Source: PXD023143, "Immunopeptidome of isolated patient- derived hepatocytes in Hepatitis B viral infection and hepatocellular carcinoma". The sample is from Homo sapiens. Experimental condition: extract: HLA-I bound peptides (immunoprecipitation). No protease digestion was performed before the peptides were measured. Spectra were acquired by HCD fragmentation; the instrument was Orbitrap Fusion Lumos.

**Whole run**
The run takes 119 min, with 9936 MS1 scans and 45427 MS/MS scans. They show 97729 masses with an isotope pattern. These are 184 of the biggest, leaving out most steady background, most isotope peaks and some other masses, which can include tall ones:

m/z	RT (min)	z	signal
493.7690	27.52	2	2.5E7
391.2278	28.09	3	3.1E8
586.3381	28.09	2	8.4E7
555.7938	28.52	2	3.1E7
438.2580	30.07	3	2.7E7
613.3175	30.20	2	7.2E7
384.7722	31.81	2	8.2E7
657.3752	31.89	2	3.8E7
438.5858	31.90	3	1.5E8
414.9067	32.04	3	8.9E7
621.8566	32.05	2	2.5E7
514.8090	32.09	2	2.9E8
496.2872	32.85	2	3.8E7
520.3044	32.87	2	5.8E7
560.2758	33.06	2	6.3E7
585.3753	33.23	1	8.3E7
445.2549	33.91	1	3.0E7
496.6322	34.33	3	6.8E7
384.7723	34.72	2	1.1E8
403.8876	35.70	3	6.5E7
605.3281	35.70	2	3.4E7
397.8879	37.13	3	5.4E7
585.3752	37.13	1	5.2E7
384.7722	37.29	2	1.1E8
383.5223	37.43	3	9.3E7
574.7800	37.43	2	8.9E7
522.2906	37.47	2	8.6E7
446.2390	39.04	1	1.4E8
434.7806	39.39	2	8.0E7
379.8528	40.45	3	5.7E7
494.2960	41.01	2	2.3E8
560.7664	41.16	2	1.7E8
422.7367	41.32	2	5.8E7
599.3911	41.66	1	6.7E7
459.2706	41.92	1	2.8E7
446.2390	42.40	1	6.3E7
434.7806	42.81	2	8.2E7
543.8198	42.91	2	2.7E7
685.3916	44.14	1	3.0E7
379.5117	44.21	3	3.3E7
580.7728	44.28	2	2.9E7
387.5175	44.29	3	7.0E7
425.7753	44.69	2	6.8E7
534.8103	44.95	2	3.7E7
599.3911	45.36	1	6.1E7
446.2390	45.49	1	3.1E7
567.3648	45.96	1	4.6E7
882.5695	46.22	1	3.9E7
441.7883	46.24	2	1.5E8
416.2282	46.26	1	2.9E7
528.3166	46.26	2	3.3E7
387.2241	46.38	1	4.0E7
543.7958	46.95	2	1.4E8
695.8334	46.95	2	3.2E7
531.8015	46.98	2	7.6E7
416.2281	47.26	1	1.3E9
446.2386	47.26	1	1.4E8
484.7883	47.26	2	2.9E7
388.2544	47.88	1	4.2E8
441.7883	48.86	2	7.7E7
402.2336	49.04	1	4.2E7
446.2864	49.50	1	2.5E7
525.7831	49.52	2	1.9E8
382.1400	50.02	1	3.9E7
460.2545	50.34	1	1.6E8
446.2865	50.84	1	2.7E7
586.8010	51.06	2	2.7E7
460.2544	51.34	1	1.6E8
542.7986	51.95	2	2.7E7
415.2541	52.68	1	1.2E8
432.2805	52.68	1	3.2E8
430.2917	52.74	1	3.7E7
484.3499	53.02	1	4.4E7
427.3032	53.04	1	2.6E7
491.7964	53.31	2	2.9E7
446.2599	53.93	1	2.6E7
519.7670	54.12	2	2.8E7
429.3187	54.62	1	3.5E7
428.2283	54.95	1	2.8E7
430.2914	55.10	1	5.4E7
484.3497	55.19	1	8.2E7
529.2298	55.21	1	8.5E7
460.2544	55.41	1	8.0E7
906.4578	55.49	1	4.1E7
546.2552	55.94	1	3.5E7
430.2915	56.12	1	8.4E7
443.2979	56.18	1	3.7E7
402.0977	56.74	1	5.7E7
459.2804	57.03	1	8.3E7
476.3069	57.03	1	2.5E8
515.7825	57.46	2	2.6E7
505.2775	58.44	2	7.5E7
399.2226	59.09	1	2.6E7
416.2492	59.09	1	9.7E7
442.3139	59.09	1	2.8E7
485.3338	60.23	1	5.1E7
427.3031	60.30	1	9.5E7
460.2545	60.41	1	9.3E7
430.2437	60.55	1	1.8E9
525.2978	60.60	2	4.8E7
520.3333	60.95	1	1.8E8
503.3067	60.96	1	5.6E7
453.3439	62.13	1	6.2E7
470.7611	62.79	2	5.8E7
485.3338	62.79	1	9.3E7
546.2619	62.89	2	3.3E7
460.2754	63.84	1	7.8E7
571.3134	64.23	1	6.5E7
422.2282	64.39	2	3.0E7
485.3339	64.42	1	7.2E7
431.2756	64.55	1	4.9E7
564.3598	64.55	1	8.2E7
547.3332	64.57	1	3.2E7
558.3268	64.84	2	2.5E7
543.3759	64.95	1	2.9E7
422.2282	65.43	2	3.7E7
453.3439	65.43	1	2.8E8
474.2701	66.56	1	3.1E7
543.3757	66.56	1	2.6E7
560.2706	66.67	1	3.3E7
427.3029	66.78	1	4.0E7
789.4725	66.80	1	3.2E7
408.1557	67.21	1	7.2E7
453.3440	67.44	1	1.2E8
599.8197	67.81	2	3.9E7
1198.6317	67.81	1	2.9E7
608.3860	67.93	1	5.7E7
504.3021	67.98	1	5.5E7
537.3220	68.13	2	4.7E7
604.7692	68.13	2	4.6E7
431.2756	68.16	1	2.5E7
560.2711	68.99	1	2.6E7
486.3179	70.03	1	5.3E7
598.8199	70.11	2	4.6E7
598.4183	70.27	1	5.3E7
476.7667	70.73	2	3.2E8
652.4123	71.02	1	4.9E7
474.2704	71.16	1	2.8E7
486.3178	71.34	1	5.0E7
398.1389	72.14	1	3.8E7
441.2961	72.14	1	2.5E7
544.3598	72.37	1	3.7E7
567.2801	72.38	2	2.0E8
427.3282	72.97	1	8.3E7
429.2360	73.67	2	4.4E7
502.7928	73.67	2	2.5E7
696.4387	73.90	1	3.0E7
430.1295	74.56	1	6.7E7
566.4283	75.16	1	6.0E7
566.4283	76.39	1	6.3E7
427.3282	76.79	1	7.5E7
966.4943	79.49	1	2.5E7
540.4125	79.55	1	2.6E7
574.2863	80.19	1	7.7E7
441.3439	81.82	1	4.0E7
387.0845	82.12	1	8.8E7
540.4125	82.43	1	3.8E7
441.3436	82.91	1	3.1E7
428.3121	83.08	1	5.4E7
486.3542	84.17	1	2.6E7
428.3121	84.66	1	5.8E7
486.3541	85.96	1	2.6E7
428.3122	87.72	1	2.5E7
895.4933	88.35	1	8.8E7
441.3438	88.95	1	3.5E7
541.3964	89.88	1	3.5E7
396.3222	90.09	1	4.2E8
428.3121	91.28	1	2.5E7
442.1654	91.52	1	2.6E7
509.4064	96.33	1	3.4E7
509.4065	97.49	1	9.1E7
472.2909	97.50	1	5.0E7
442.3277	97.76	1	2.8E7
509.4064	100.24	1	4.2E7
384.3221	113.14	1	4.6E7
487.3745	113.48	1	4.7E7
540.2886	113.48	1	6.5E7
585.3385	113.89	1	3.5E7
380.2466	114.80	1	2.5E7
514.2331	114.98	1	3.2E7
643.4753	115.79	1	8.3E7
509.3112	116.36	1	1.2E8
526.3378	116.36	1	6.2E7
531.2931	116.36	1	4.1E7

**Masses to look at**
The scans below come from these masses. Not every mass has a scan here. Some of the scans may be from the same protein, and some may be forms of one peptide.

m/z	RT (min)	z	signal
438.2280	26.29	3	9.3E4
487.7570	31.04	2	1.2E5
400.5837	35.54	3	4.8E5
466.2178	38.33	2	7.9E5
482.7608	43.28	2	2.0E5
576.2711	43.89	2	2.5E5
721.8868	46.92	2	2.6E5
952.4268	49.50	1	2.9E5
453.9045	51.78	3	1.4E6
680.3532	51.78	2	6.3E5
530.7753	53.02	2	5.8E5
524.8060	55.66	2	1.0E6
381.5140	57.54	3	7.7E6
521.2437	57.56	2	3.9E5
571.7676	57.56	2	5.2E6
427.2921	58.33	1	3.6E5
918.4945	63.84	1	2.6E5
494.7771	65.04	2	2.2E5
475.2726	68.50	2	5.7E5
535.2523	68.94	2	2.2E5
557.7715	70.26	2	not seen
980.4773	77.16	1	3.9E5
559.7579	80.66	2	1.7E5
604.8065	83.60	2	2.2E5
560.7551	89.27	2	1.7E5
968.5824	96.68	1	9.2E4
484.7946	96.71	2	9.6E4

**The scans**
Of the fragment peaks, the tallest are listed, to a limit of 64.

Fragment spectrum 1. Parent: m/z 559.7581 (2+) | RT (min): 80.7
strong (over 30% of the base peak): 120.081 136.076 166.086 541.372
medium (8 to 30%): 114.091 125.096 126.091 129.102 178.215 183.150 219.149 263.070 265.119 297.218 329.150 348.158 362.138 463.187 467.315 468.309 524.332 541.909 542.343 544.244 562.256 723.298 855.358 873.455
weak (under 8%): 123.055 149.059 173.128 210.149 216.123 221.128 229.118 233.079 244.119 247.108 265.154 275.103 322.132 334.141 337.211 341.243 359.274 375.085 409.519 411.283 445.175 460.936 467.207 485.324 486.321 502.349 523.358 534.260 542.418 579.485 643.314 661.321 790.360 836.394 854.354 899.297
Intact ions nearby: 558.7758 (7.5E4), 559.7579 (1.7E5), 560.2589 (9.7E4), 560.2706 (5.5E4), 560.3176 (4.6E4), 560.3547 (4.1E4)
Peak assignments: y1 at 166.09, y2 at 329.15, b3 at 348.16, b4 at 463.19, b5 at 562.26, b6 at 661.32, b7 at 790.36, b4-H2O at 445.18, b5-H2O at 544.24, b6-H2O at 643.31, a2 at 173.13, a5 at 534.26, int(VE) at 229.12, int(M[+15.9949]D) at 263.07, int(VM[+15.9949]D) at 362.14, imm. F at 120.08, imm. Y at 136.08
Candidate: TVM[+15.9949]DVVEYF - 99%
Protein: Sterile alpha motif domain-containing protein 1 (SAMD1, Q6SPF0)

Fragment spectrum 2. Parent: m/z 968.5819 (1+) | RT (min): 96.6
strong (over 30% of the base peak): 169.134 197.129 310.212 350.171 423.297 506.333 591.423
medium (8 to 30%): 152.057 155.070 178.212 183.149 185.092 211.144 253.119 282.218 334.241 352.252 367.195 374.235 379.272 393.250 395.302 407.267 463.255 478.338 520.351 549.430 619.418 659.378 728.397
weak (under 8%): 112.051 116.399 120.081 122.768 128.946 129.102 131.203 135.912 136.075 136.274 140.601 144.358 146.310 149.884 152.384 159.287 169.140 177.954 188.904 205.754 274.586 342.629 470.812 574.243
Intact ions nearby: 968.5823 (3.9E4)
Peak assignments: y2 at 253.12, y3 at 350.17, y4 at 463.26, y6 at 659.38, b2 at 211.14, b3 at 310.21, b4 at 407.27, b5 at 506.33, b6 at 619.42, a2 at 183.15, a3 at 282.22, a4 at 379.27, a5 at 478.34, a6 at 591.42, int(PV-CO) at 169.13, int(PS) at 185.09, int(PV) at 197.13, int(PVPV) at 393.25, imm. F at 120.08
Candidate: LPVPVIPSF - 99%
Protein: Intermembrane lipid transfer protein VPS13B (VPS13B, Q7Z7G8)

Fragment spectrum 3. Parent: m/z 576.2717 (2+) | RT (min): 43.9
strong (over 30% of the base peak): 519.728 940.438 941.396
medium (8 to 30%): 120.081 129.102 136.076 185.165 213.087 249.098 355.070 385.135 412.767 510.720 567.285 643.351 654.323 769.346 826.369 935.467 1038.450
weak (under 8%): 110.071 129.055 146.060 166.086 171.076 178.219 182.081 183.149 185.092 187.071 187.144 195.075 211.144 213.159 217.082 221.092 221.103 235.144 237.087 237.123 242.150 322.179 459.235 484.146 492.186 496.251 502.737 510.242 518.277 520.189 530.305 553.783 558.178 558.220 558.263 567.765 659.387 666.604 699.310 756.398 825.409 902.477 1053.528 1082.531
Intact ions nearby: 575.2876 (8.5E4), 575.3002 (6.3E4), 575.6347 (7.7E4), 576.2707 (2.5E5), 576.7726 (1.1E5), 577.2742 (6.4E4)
Peak assignments: y1 at 166.09, y4 at 496.25, y5 at 567.29, y6 at 654.32, y7 at 769.35, y8 at 826.37, y9 at 941.40, y10 at 1038.45, y10++ at 519.73, b2 at 211.14, y10-H2O++ at 510.72, a2 at 183.15, int(PD-CO) at 185.09, int(PD) at 213.09, int(PDGD) at 385.14, imm. F at 120.08
Candidate: LPDGDSASRSF - 99%
Protein: Ribosomal protein S6 kinase delta-1 (RPS6KC1, Q96S38)

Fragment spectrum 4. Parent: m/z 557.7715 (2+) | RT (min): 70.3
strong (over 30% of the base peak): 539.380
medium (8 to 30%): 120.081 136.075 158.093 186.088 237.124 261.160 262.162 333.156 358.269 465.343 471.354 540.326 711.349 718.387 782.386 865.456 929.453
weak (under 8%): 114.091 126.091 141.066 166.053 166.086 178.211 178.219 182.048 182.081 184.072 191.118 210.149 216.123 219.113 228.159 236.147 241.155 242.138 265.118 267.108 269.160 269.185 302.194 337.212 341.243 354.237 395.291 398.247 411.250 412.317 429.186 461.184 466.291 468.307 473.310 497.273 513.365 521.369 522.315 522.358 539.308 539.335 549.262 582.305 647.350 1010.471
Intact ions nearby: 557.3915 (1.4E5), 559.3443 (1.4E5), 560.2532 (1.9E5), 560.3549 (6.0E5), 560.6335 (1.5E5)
Peak assignments: y1 at 166.09, y4 at 582.31, y5 at 711.35, y6 at 782.39, y7 at 929.45, b2 at 186.09, b3 at 333.16, y5-CH4SO at 647.35, y6-CH4SO at 718.39, y7-CH4SO at 865.46, a2 at 158.09, parent-NH3++ at 549.26, imm. F at 120.08
Candidate: NAFAEM[+15.9949]LRF - 99%
Protein: Sterol O-acyltransferase 1 (SOAT1, P35610) (or a close relative)

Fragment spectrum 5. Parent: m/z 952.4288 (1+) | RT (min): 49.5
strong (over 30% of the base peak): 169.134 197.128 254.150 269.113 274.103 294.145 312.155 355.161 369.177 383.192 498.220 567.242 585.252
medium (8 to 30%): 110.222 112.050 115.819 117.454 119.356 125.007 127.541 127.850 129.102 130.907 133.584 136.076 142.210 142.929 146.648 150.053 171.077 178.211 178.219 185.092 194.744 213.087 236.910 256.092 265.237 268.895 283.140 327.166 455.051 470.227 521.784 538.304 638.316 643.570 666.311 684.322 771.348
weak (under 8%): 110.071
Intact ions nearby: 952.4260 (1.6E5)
Peak assignments: y2 at 269.11, b2 at 213.09, b3 at 312.16, b4 at 369.18, b5 at 498.22, b6 at 585.25, b7 at 684.32, b8 at 771.35, b6-H2O at 567.24, b7-H2O at 666.31, a2 at 185.09, a5 at 470.23, int(PV-CO) at 169.13, int(PV) at 197.13, int(PVG) at 254.15, int(GES-H2O) at 256.09, int(GES) at 274.10, int(PVGE) at 383.19, imm. Y at 136.08
Candidate: DPVGESVSY - 99%
Protein: Tyrosine-protein phosphatase non-receptor type substrate 1 (SIRPA, P78324)

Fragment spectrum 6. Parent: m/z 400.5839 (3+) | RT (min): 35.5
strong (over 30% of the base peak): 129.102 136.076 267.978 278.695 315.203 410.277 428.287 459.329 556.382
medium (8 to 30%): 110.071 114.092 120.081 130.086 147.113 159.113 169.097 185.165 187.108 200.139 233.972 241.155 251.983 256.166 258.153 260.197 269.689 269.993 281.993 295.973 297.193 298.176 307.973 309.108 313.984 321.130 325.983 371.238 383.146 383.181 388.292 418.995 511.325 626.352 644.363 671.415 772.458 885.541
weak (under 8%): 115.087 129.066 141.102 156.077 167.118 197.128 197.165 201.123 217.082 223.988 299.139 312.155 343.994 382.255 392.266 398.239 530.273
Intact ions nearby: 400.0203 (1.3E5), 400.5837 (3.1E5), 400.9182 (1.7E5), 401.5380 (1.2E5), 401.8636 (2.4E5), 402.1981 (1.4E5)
Peak assignments: y1 at 147.11, y2 at 260.20, y3 at 388.29, y4 at 459.33, y5 at 556.38, y5++ at 278.70, y6 at 671.42, y7 at 772.46, y8 at 885.54, b3 at 315.20, b4 at 428.29, b6 at 644.36, y1-H2O at 129.10, y1-NH3 at 130.09, b3-H2O at 297.19, b3-NH3 at 298.18, b4-H2O at 410.28, b5-H2O at 511.33, b5-H2O++ at 256.17, b6-H2O at 626.35, int(PA-CO) at 141.10, int(SV-CO) at 159.11, int(PA) at 169.10, int(SV) at 187.11, int(AK) at 200.14, int(TD) at 217.08
Candidate: KSVLTDPAKLK - 99%
Protein: Lysine-specific demethylase 3A (KDM3A, Q9Y4C1)

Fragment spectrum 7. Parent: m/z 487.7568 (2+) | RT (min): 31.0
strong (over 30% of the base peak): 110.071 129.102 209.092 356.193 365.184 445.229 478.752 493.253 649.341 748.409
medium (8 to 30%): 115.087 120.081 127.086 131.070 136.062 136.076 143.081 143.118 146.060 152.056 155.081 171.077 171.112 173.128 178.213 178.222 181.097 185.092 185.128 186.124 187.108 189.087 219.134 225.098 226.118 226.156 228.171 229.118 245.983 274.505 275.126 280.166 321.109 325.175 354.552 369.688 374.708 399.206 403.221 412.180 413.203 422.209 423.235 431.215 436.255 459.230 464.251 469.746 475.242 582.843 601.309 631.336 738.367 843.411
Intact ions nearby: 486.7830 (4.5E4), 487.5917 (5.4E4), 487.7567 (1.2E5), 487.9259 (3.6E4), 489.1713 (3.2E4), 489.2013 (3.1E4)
Peak assignments: y2 at 219.13, y3 at 356.19, y4 at 493.25, y6 at 649.34, y6++ at 325.18, y7 at 748.41, y7++ at 374.71, y8++ at 423.24, b8 at 843.41, b8++ at 422.21, y4-H2O at 475.24, y6-H2O at 631.34, b2-H2O at 209.09, b4-H2O at 365.18, b5-H2O at 464.25, b6-H2O at 601.31, b7-H2O at 738.37, b7-H2O++ at 369.69, b8-H2O++ at 413.20, parent-H2O++ at 478.75, int(HS) at 225.10, int(HH) at 275.13, int(GVHH) at 431.22, imm. H at 110.07
Candidate: EPVGVHHSL - 99%
Protein: PH and SEC7 domain-containing protein 4 (PSD4, Q8NDX1)

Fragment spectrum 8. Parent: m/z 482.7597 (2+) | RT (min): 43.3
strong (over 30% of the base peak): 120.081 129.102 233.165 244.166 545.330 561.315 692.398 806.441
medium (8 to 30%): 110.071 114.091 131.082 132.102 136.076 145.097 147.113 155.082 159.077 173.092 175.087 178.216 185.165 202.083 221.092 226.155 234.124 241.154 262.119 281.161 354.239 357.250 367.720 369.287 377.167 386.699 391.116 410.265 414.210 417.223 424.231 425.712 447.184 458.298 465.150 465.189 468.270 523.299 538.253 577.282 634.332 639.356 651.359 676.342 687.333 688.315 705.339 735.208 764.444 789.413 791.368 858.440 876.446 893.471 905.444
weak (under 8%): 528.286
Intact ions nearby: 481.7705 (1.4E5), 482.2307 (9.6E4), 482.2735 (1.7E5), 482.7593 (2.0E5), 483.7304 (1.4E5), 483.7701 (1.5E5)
Peak assignments: y1 at 147.11, y2 at 244.17, y3 at 357.25, y4 at 458.30, y5 at 545.33, y6 at 692.40, y7 at 806.44, y8 at 893.47, b2 at 159.08, y1-H2O at 129.10, y2-H2O at 226.16, y7-NH3 at 789.41, y8-NH3 at 876.45, a2 at 131.08, imm. F at 120.08
Candidate: ASNFSTLPK - 99%
Protein: Ubiquitin carboxyl-terminal hydrolase 15 (USP15, Q9Y4E8)

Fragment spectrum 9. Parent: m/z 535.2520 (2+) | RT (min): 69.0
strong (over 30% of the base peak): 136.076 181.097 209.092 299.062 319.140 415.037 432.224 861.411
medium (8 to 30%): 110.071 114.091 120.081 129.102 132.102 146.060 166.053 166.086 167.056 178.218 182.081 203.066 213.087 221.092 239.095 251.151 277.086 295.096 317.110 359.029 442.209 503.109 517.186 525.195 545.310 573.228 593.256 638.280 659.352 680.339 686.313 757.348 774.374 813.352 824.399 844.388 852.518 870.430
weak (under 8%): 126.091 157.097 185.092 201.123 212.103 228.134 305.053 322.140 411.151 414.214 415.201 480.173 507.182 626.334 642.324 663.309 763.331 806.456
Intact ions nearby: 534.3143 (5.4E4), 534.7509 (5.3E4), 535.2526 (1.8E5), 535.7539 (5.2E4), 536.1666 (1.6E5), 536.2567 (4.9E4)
Peak assignments: y1 at 182.08, y2 at 319.14, y3 at 432.22, y4 at 545.31, y5 at 659.35, y6 at 774.37, y7 at 861.41, b2 at 209.09, b4 at 411.15, b5 at 525.20, b6 at 638.28, y3-H2O at 414.21, y5-NH3 at 642.32, y6-NH3 at 757.35, y7-NH3 at 844.39, b5-H2O at 507.18, a2 at 181.10, int(PS-CO) at 157.10, int(PS) at 185.09, int(SD) at 203.07, int(NL) at 228.13, int(LH) at 251.15, int(SDN) at 317.11, imm. H at 110.07, imm. Y at 136.08
Candidate: [-17.0265]-QPSDNLLHY - 99%
Protein: Intermembrane lipid transfer protein VPS13B (VPS13B, Q7Z7G8)

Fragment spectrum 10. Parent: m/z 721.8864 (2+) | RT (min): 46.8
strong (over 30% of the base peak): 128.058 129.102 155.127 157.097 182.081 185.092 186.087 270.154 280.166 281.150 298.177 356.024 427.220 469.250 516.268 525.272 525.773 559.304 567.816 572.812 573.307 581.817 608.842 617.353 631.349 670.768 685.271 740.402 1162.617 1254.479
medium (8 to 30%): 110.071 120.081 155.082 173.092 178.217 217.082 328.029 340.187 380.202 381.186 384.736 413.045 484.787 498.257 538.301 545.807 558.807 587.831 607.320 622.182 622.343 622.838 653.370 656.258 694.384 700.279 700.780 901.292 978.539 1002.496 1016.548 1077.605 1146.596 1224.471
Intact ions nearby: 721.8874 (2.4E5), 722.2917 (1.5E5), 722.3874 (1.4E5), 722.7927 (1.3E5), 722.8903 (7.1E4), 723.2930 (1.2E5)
Peak assignments: y1 at 182.08, y2 at 281.15, y9 at 1016.55, y10++ at 573.31, b2 at 185.09, b3 at 298.18, b4 at 427.22, b5 at 498.26, b10++ at 525.27, b11 at 1162.62, b11++ at 581.82, b12++ at 631.35, b3-H2O at 280.17, b10-H2O++ at 516.27, b11-H2O++ at 572.81, b12-H2O++ at 622.34, b12-NH3++ at 622.84, a2 at 157.10, int(PLE) at 340.19, imm. H at 110.07, b10++ iso1 at 525.77
Candidate: SPLEAHKANTLVY - 99%
Protein: Splicing factor 3B subunit 3 (SF3B3, Q15393)

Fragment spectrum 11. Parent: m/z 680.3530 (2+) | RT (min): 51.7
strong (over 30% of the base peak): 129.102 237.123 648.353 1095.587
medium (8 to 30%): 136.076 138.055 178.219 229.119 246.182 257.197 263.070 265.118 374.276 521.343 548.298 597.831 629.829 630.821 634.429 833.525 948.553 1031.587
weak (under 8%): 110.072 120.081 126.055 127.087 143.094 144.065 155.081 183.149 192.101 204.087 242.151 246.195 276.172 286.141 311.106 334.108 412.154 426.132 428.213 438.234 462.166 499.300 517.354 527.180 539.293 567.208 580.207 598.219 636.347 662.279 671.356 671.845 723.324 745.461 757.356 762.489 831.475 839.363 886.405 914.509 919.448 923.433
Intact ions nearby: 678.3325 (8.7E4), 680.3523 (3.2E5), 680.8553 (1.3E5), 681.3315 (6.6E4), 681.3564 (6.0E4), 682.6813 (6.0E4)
Peak assignments: y2 at 246.18, y3 at 374.28, y4 at 521.34, y5 at 634.43, y6 at 762.49, y7 at 833.53, y8 at 948.55, y9 at 1095.59, y9++ at 548.30, y10++ at 629.83, b2 at 265.12, b3 at 412.15, b4 at 527.18, b5 at 598.22, b7 at 839.36, y6-NH3 at 745.46, y9-CH4SO at 1031.59, y9-H2O++ at 539.29, y10-CH4SO++ at 597.83, b5-H2O at 580.21, b6-CH4SO at 662.28, a2 at 237.12, parent-CH4SO++ at 648.35, parent-NH3++ at 671.85, int(QL) at 242.15, int(KK) at 257.20, int(M[+15.9949]D) at 263.07, int(FK) at 276.17, int(YM[+15.9949]) at 311.11, int(M[+15.9949]DA) at 334.11, int(YM[+15.9949]D) at 426.13, int(DAQL) at 428.21, int(M[+15.9949]DAQ) at 462.17, int(LFKK) at 517.35, imm. F at 120.08, imm. Y at 136.08
Candidate: TYM[+15.9949]DAQLFKKV - 99%
Protein: Ral guanine nucleotide dissociation stimulator-like 1 (RGL1, Q9NZL6)

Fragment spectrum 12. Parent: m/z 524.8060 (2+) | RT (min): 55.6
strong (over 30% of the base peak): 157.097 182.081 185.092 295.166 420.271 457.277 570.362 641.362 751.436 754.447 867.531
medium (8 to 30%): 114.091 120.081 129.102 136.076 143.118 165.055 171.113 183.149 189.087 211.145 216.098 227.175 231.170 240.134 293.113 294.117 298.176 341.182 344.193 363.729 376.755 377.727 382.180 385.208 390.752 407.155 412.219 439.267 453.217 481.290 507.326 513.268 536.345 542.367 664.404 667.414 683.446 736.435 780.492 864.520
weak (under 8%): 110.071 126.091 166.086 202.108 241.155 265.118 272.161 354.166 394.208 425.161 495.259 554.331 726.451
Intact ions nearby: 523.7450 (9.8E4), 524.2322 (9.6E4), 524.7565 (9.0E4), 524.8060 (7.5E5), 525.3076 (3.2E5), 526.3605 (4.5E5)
Peak assignments: y1 at 182.08, y2 at 295.17, y4 at 536.35, y5 at 664.40, y6 at 751.44, y7 at 864.52, y8++ at 481.29, b2 at 185.09, b3 at 298.18, b4 at 385.21, b5 at 513.27, b6 at 641.36, b7 at 754.45, b7++ at 377.73, b8 at 867.53, b5-H2O at 495.26, b7-H2O at 736.44, a2 at 157.10, a7 at 726.45, int(PI-CO) at 183.15, int(PI) at 211.15, int(SQ) at 216.10, int(II) at 227.18, int(SQK) at 344.19, int(ISQK) at 457.28, int(PISQK) at 554.33, int(PISQKI) at 667.41, imm. Y at 136.08
Candidate: SPISQKIIY - 99%
Protein: Complement factor H (CFH, P08603)

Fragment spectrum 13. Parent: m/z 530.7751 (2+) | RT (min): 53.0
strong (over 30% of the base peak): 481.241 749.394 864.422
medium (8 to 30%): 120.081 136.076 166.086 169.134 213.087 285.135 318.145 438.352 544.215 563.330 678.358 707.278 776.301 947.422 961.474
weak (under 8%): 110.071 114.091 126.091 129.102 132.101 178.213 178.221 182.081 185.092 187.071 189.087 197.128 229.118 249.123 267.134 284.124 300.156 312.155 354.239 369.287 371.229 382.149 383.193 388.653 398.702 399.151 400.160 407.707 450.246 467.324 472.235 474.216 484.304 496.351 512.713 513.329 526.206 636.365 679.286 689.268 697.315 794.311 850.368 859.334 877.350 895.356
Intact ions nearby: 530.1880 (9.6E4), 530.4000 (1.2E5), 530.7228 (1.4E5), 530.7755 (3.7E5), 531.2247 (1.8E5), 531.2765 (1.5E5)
Peak assignments: y1 at 166.09, y3 at 450.25, y4 at 563.33, y5 at 678.36, y6 at 749.39, y7 at 864.42, y8 at 961.47, y8++ at 481.24, b2 at 197.13, b3 at 312.16, b4 at 383.19, y8-H2O++ at 472.24, a2 at 169.13, int(PD-CO) at 185.09, int(DA) at 187.07, int(PD) at 213.09, int(DI) at 229.12, int(PDA) at 284.12, int(ADI) at 300.16, int(PDAD) at 399.15, imm. F at 120.08
Candidate: VPDADIQRF - 99%
Protein: Phytanoyl-CoA dioxygenase, peroxisomal (PHYH, O14832)

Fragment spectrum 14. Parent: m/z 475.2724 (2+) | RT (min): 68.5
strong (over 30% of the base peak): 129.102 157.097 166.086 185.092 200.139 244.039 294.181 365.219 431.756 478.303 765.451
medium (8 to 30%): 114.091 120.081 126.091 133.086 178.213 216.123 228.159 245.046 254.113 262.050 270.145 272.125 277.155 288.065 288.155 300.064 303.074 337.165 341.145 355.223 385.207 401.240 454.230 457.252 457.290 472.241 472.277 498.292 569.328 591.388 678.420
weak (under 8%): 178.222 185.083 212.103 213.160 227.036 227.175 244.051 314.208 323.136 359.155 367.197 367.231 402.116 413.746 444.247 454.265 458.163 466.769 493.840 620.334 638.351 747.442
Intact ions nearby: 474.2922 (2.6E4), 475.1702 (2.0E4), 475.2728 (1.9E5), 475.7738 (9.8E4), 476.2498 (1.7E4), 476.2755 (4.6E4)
Peak assignments: y1 at 166.09, y2 at 294.18, y3 at 365.22, y4 at 478.30, y5 at 591.39, y6 at 678.42, y7 at 765.45, y8++ at 431.76, b2 at 185.09, b3 at 272.13, b4 at 359.16, b5 at 472.24, y2-NH3 at 277.16, y7-H2O at 747.44, b3-H2O at 254.11, b4-H2O at 341.15, b5-H2O at 454.23, b7-H2O at 638.35, a2 at 157.10, a5 at 444.25, int(AK) at 200.14, int(LL) at 227.18, int(SSL-H2O) at 270.15, int(SSL) at 288.16, int(SLL) at 314.21, int(PSSL) at 385.21, int(SSLL) at 401.24, int(PSSLL) at 498.29, int(PSSLLA) at 569.33, imm. F at 120.08
Candidate: SPSSLLAKF - 99%
Protein: Transmembrane protein 94 (TMEM94, Q12767)

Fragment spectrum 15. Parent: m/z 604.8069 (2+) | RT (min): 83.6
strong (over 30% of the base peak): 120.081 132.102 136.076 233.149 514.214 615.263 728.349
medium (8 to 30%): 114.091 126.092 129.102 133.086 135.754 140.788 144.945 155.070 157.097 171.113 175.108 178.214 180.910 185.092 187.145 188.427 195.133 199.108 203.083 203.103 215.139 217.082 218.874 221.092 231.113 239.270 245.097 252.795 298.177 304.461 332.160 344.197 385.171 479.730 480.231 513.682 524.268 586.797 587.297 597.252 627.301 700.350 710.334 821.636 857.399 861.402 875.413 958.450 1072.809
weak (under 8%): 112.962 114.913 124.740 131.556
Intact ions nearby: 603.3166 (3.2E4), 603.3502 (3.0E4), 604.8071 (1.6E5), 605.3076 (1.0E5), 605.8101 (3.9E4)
Peak assignments: y1 at 132.10, y2 at 233.15, b2 at 199.11, b6 at 615.26, b7 at 728.35, b8 at 875.41, y1-H2O at 114.09, y2-H2O at 215.14, b6-H2O at 597.25, b7-H2O at 710.33, b8-H2O at 857.40, b9-H2O at 958.45, a2 at 171.11, a7 at 700.35, int(PS-CO) at 157.10, int(TT-CO) at 175.11, int(PS) at 185.09, int(TT) at 203.10, int(SE) at 217.08, int(PSEA) at 385.17, int(PSEAE) at 514.21, int(PSEAEI) at 627.30, imm. F at 120.08
Candidate: TPSEAEIFTTL - 98%
Protein: Fibronectin type-III domain-containing protein 3A (FNDC3A, Q9Y2H6)

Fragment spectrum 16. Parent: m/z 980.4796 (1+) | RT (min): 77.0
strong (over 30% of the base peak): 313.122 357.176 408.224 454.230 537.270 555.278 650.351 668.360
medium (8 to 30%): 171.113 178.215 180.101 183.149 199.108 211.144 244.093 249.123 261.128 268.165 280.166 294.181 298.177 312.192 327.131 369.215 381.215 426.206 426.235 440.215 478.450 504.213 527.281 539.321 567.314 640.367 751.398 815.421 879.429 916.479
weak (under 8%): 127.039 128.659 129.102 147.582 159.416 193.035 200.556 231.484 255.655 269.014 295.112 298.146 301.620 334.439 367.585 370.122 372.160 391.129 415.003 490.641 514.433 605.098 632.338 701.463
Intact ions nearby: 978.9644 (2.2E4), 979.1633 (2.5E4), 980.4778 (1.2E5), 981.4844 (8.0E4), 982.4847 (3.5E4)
Peak assignments: y2 at 313.12, y3 at 426.21, y8 at 879.43, b2 at 199.11, b3 at 312.19, b4 at 369.22, b5 at 426.24, b6 at 555.28, b7 at 668.36, y2-CH4SO at 249.12, y2-H2O at 295.11, b5-H2O at 408.22, b6-H2O at 537.27, b7-H2O at 650.35, b8-CH4SO at 751.40, a2 at 171.11, a6 at 527.28, a7 at 640.37, parent-CH4SO at 916.48, int(PL-CO) at 183.15, int(PL) at 211.14, int(GGE) at 244.09, int(IM[+15.9949]) at 261.13, int(PLG) at 268.17, int(LGGE) at 357.18, int(PLGGE) at 454.23, int(PLGGEI) at 567.31
Candidate: TPLGGEIM[+15.9949]F - 99%
Protein: Lon protease homolog 2, peroxisomal (LONP2, Q86WA8)

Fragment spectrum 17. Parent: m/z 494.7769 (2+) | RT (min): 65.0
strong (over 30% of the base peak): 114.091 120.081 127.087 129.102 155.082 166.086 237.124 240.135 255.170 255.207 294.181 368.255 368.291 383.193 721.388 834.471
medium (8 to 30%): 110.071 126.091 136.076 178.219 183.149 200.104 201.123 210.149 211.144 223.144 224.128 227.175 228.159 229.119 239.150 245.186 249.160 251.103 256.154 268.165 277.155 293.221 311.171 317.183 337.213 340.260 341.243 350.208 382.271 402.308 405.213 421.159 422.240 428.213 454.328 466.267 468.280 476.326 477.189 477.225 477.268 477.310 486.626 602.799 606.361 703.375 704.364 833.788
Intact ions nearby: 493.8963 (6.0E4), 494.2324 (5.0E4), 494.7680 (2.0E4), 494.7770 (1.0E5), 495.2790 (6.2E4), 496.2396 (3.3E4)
Peak assignments: y1 at 166.09, y2 at 294.18, y3 at 422.24, y5 at 606.36, y6 at 721.39, y7 at 834.47, y8++ at 466.27, b2 at 155.08, b3 at 268.17, b4 at 383.19, y2-NH3 at 277.16, y3-NH3 at 405.21, y6-H2O at 703.38, y6-NH3 at 704.36, a2 at 127.09, int(PI-CO) at 183.15, int(AQ) at 200.10, int(ID-CO) at 201.12, int(PI) at 211.14, int(ID) at 229.12, int(DLAQ) at 428.21, imm. F at 120.08
Candidate: GPIDLAQKF - 99%
Protein: Thrombospondin type-1 domain-containing protein 1 (THSD1, Q9NS62)

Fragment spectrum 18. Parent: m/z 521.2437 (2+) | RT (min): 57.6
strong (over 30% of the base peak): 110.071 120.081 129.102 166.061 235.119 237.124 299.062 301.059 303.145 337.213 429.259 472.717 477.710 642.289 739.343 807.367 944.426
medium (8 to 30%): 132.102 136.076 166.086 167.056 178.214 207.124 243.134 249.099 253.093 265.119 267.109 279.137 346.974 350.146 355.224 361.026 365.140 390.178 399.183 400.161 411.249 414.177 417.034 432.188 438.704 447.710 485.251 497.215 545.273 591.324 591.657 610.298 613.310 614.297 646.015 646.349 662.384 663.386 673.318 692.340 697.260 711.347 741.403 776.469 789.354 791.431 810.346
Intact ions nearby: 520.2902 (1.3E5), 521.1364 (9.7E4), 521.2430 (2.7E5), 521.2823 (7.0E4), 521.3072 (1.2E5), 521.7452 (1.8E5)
Peak assignments: y1 at 166.09, y2 at 303.15, y3 at 432.19, y4 at 545.27, y5 at 692.34, y6 at 807.37, y7 at 944.43, y7++ at 472.72, b2 at 235.12, b3 at 350.15, b4 at 497.22, b5 at 610.30, b6 at 739.34, b7++ at 438.70, y3-H2O at 414.18, y6-H2O at 789.35, a2 at 207.12, a6 at 711.35, int(IE) at 243.13, int(EH-H2O) at 249.10, int(HD) at 253.09, int(EH) at 267.11, int(HDF) at 400.16, imm. H at 110.07, imm. F at 120.08
Candidate: PHDFIEHF - 99%
Protein: G1/S-specific cyclin-D1 (CCND1, P24385)

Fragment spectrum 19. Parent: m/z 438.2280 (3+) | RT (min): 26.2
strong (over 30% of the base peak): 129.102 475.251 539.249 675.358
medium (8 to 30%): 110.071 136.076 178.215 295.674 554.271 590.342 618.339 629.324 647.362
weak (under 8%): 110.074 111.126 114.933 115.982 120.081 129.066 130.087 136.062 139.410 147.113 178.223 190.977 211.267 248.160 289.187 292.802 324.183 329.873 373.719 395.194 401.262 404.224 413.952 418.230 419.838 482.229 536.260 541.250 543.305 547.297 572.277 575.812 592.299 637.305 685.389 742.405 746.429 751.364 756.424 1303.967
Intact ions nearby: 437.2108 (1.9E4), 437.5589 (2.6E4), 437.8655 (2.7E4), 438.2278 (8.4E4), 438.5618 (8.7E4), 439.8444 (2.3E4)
Peak assignments: y1 at 147.11, y2 at 248.16, y3 at 395.19, y4 at 482.23, y5 at 539.25, b5 at 547.30, b6 at 618.34, b7 at 675.36, y1-H2O at 129.10, y1-NH3 at 130.09, y4-CH4SO at 418.23, y5-CH4SO at 475.25, b8-H2O at 756.42, a6 at 590.34, a7 at 647.36, int(GA) at 129.07, imm. Y at 136.08
Candidate: YLRGGAGVGSM[+15.9949]TK - 99%
Protein: Small ribosomal subunit protein eS19 (RPS19, P39019)

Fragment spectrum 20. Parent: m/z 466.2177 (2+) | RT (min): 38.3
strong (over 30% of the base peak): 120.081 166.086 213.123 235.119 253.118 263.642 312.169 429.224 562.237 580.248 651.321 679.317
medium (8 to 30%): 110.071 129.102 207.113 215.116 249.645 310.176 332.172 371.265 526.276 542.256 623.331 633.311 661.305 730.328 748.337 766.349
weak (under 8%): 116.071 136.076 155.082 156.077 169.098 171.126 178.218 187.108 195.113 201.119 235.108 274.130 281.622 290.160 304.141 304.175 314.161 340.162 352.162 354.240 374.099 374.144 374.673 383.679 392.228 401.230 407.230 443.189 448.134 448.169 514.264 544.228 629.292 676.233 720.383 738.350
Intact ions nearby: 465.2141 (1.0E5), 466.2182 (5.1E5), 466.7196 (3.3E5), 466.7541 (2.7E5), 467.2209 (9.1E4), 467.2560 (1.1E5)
Peak assignments: y1 at 166.09, y2 at 253.12, b2 at 235.12, b6 at 580.25, b7 at 679.32, b7++ at 340.16, b8 at 766.35, b8++ at 383.68, y2-H2O at 235.11, b3-H2O at 304.14, b6-H2O at 562.24, b6-H2O++ at 281.62, b7-H2O at 661.31, b8-H2O at 748.34, b8-H2O++ at 374.67, a7 at 651.32, a8 at 738.35, int(VS-H2O) at 169.10, int(VS) at 187.11, int(PSGSN) at 443.19, int(PSGSNV) at 542.26, imm. H at 110.07, imm. F at 120.08
Candidate: HPSGSNVSF - 98%
Protein: Transmembrane protein 94 (TMEM94, Q12767)

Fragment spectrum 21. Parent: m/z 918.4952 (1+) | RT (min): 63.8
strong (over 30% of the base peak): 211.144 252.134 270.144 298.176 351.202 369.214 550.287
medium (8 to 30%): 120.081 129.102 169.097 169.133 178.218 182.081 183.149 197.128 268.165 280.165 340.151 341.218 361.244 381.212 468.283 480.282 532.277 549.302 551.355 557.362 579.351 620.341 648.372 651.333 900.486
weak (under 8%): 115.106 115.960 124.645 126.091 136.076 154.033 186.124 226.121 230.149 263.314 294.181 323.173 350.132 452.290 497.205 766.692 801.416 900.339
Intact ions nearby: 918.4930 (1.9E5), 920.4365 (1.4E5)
Peak assignments: y1 at 182.08, y3 at 340.15, y5 at 550.29, y6 at 651.33, b2 at 197.13, b3 at 268.17, b4 at 369.21, b6 at 579.35, y5-H2O at 532.28, y8-H2O at 801.42, b4-H2O at 351.20, b7-H2O at 648.37, a2 at 169.13, a4 at 341.22, a6 at 551.36, parent-H2O at 900.49, int(PA) at 169.10, int(PL-CO) at 183.15, int(PL) at 211.14, int(PAT-H2O) at 252.13, int(PAT) at 270.14, int(PLS-H2O) at 280.17, int(PLS) at 298.18, int(PATPL) at 480.28, imm. Y at 136.08
Candidate: VPATPLSAY - 99%
Protein: GRB2-associated-binding protein 2 (GAB2, Q9UQC2)

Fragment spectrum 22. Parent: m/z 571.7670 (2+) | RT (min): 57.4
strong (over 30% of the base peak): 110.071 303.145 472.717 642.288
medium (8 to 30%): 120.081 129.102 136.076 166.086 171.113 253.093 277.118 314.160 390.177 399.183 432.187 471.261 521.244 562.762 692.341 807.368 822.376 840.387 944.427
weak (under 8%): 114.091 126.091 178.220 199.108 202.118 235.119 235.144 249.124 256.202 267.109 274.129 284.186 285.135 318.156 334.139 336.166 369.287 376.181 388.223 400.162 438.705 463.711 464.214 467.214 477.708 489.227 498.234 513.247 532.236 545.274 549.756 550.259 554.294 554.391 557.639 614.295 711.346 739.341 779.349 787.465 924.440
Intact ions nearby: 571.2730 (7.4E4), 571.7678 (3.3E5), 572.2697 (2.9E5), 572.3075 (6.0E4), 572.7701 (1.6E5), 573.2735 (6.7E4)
Against scan 18, the neutral mass is about 101.05 Da heavier. Recurring here: that scan's y1, y2, y3, y4, y5, y6, y7 and y7++. Shifted by that mass, divided by the ion's charge: that scan's b2 to 336.17 (b3 here), b5 to 711.35 (b6 here), b6 to 840.39 (b7 here), b7++ to 489.23 (b8++ here).
Peak assignments: y1 at 166.09, y2 at 303.15, y3 at 432.19, y4 at 545.27, y5 at 692.34, y6 at 807.37, y7 at 944.43, y7++ at 472.72, y8++ at 521.24, b2 at 199.11, b3 at 336.17, b6 at 711.35, b7 at 840.39, b8++ at 489.23, y2-H2O at 285.14, y7-H2O++ at 463.71, b3-H2O at 318.16, b7-H2O at 822.38, a2 at 171.11, parent-H2O++ at 562.76, int(PH) at 235.12, int(HD) at 253.09, int(EH) at 267.11, int(HDF) at 400.16, int(HDFI) at 513.25, int(PHDFIE) at 739.34, imm. H at 110.07, imm. F at 120.08, y7-H2O++ iso1 at 464.21
Candidate: TPHDFIEHF - 99%
Protein: G1/S-specific cyclin-D1 (CCND1, P24385)

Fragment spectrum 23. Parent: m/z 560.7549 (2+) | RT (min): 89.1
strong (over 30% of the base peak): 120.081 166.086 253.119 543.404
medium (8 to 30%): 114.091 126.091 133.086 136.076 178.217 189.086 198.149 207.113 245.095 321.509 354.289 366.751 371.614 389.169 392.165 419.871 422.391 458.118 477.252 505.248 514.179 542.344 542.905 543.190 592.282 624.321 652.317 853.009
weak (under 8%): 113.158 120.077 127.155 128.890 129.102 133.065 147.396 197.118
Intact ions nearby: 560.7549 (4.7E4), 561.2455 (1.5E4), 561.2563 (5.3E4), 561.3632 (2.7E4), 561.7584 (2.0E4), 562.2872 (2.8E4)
Peak assignments: y1 at 166.09, y2 at 253.12, b3 at 392.17, b5 at 652.32, a5 at 624.32, int(PM[+15.9949]FI) at 505.25, int(PM[+15.9949]FIS) at 592.28, imm. F at 120.08
Candidate: FPM[+15.9949]FISESF - 80%; something else - 20%
Protein: Reelin (RELN, P78509), if the peptide is right

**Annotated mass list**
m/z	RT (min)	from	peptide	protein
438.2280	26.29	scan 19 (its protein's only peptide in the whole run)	YLRGGAGVGSM[+15.9949]TK	RPS19 (rests on one peptide)
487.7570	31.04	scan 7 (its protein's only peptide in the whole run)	EPVGVHHSL	PSD4 (rests on one peptide)
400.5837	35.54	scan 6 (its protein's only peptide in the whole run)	KSVLTDPAKLK	KDM3A (rests on one peptide)
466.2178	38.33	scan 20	HPSGSNVSF	TMEM94
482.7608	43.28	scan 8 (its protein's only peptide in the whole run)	ASNFSTLPK	USP15 (rests on one peptide)
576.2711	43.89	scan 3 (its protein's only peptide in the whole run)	LPDGDSASRSF	RPS6KC1 (rests on one peptide)
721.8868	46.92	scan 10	SPLEAHKANTLVY	SF3B3
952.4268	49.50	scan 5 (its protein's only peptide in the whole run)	DPVGESVSY	SIRPA (rests on one peptide)
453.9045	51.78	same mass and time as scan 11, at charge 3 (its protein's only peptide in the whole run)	TYM[+15.9949]DAQLFKKV	RGL1 (rests on one peptide)
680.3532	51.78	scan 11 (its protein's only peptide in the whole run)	TYM[+15.9949]DAQLFKKV	RGL1 (rests on one peptide)
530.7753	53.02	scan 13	VPDADIQRF	PHYH
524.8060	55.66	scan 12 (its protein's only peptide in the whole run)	SPISQKIIY	CFH (rests on one peptide)
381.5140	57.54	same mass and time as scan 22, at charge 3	TPHDFIEHF	CCND1
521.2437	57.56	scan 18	PHDFIEHF	CCND1
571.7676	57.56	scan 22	TPHDFIEHF	CCND1
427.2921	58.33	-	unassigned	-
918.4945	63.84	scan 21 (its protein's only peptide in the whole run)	VPATPLSAY	GAB2 (rests on one peptide)
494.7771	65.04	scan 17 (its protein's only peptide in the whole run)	GPIDLAQKF	THSD1 (rests on one peptide)
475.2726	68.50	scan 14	SPSSLLAKF	TMEM94
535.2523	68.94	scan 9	[-17.0265]-QPSDNLLHY	VPS13B
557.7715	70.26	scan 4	NAFAEM[+15.9949]LRF	SOAT1 (or a close relative)
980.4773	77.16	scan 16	TPLGGEIM[+15.9949]F	LONP2
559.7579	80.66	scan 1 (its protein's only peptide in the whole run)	TVM[+15.9949]DVVEYF	SAMD1 (rests on one peptide)
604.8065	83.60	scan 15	TPSEAEIFTTL	FNDC3A
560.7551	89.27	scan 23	FPM[+15.9949]FISESF (uncertain)	RELN, if the peptide is right
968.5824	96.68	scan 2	LPVPVIPSF	VPS13B
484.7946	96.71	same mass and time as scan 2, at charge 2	LPVPVIPSF	VPS13B

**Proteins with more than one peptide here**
- Scans 2 and 9: 2 peptides of Intermembrane lipid transfer protein VPS13B (VPS13B, Q7Z7G8). These scans cover residues 720-728 and 755-763 of its 4022 residues.
- Scans 14 and 20: 2 peptides of Transmembrane protein 94 (TMEM94, Q12767). These scans cover residues 353-361 and 511-519 of its 1356 residues.
- Scans 18 and 22: 2 peptides of G1/S-specific cyclin-D1 (CCND1, P24385). These scans cover residues 156-164 of its 295 residues.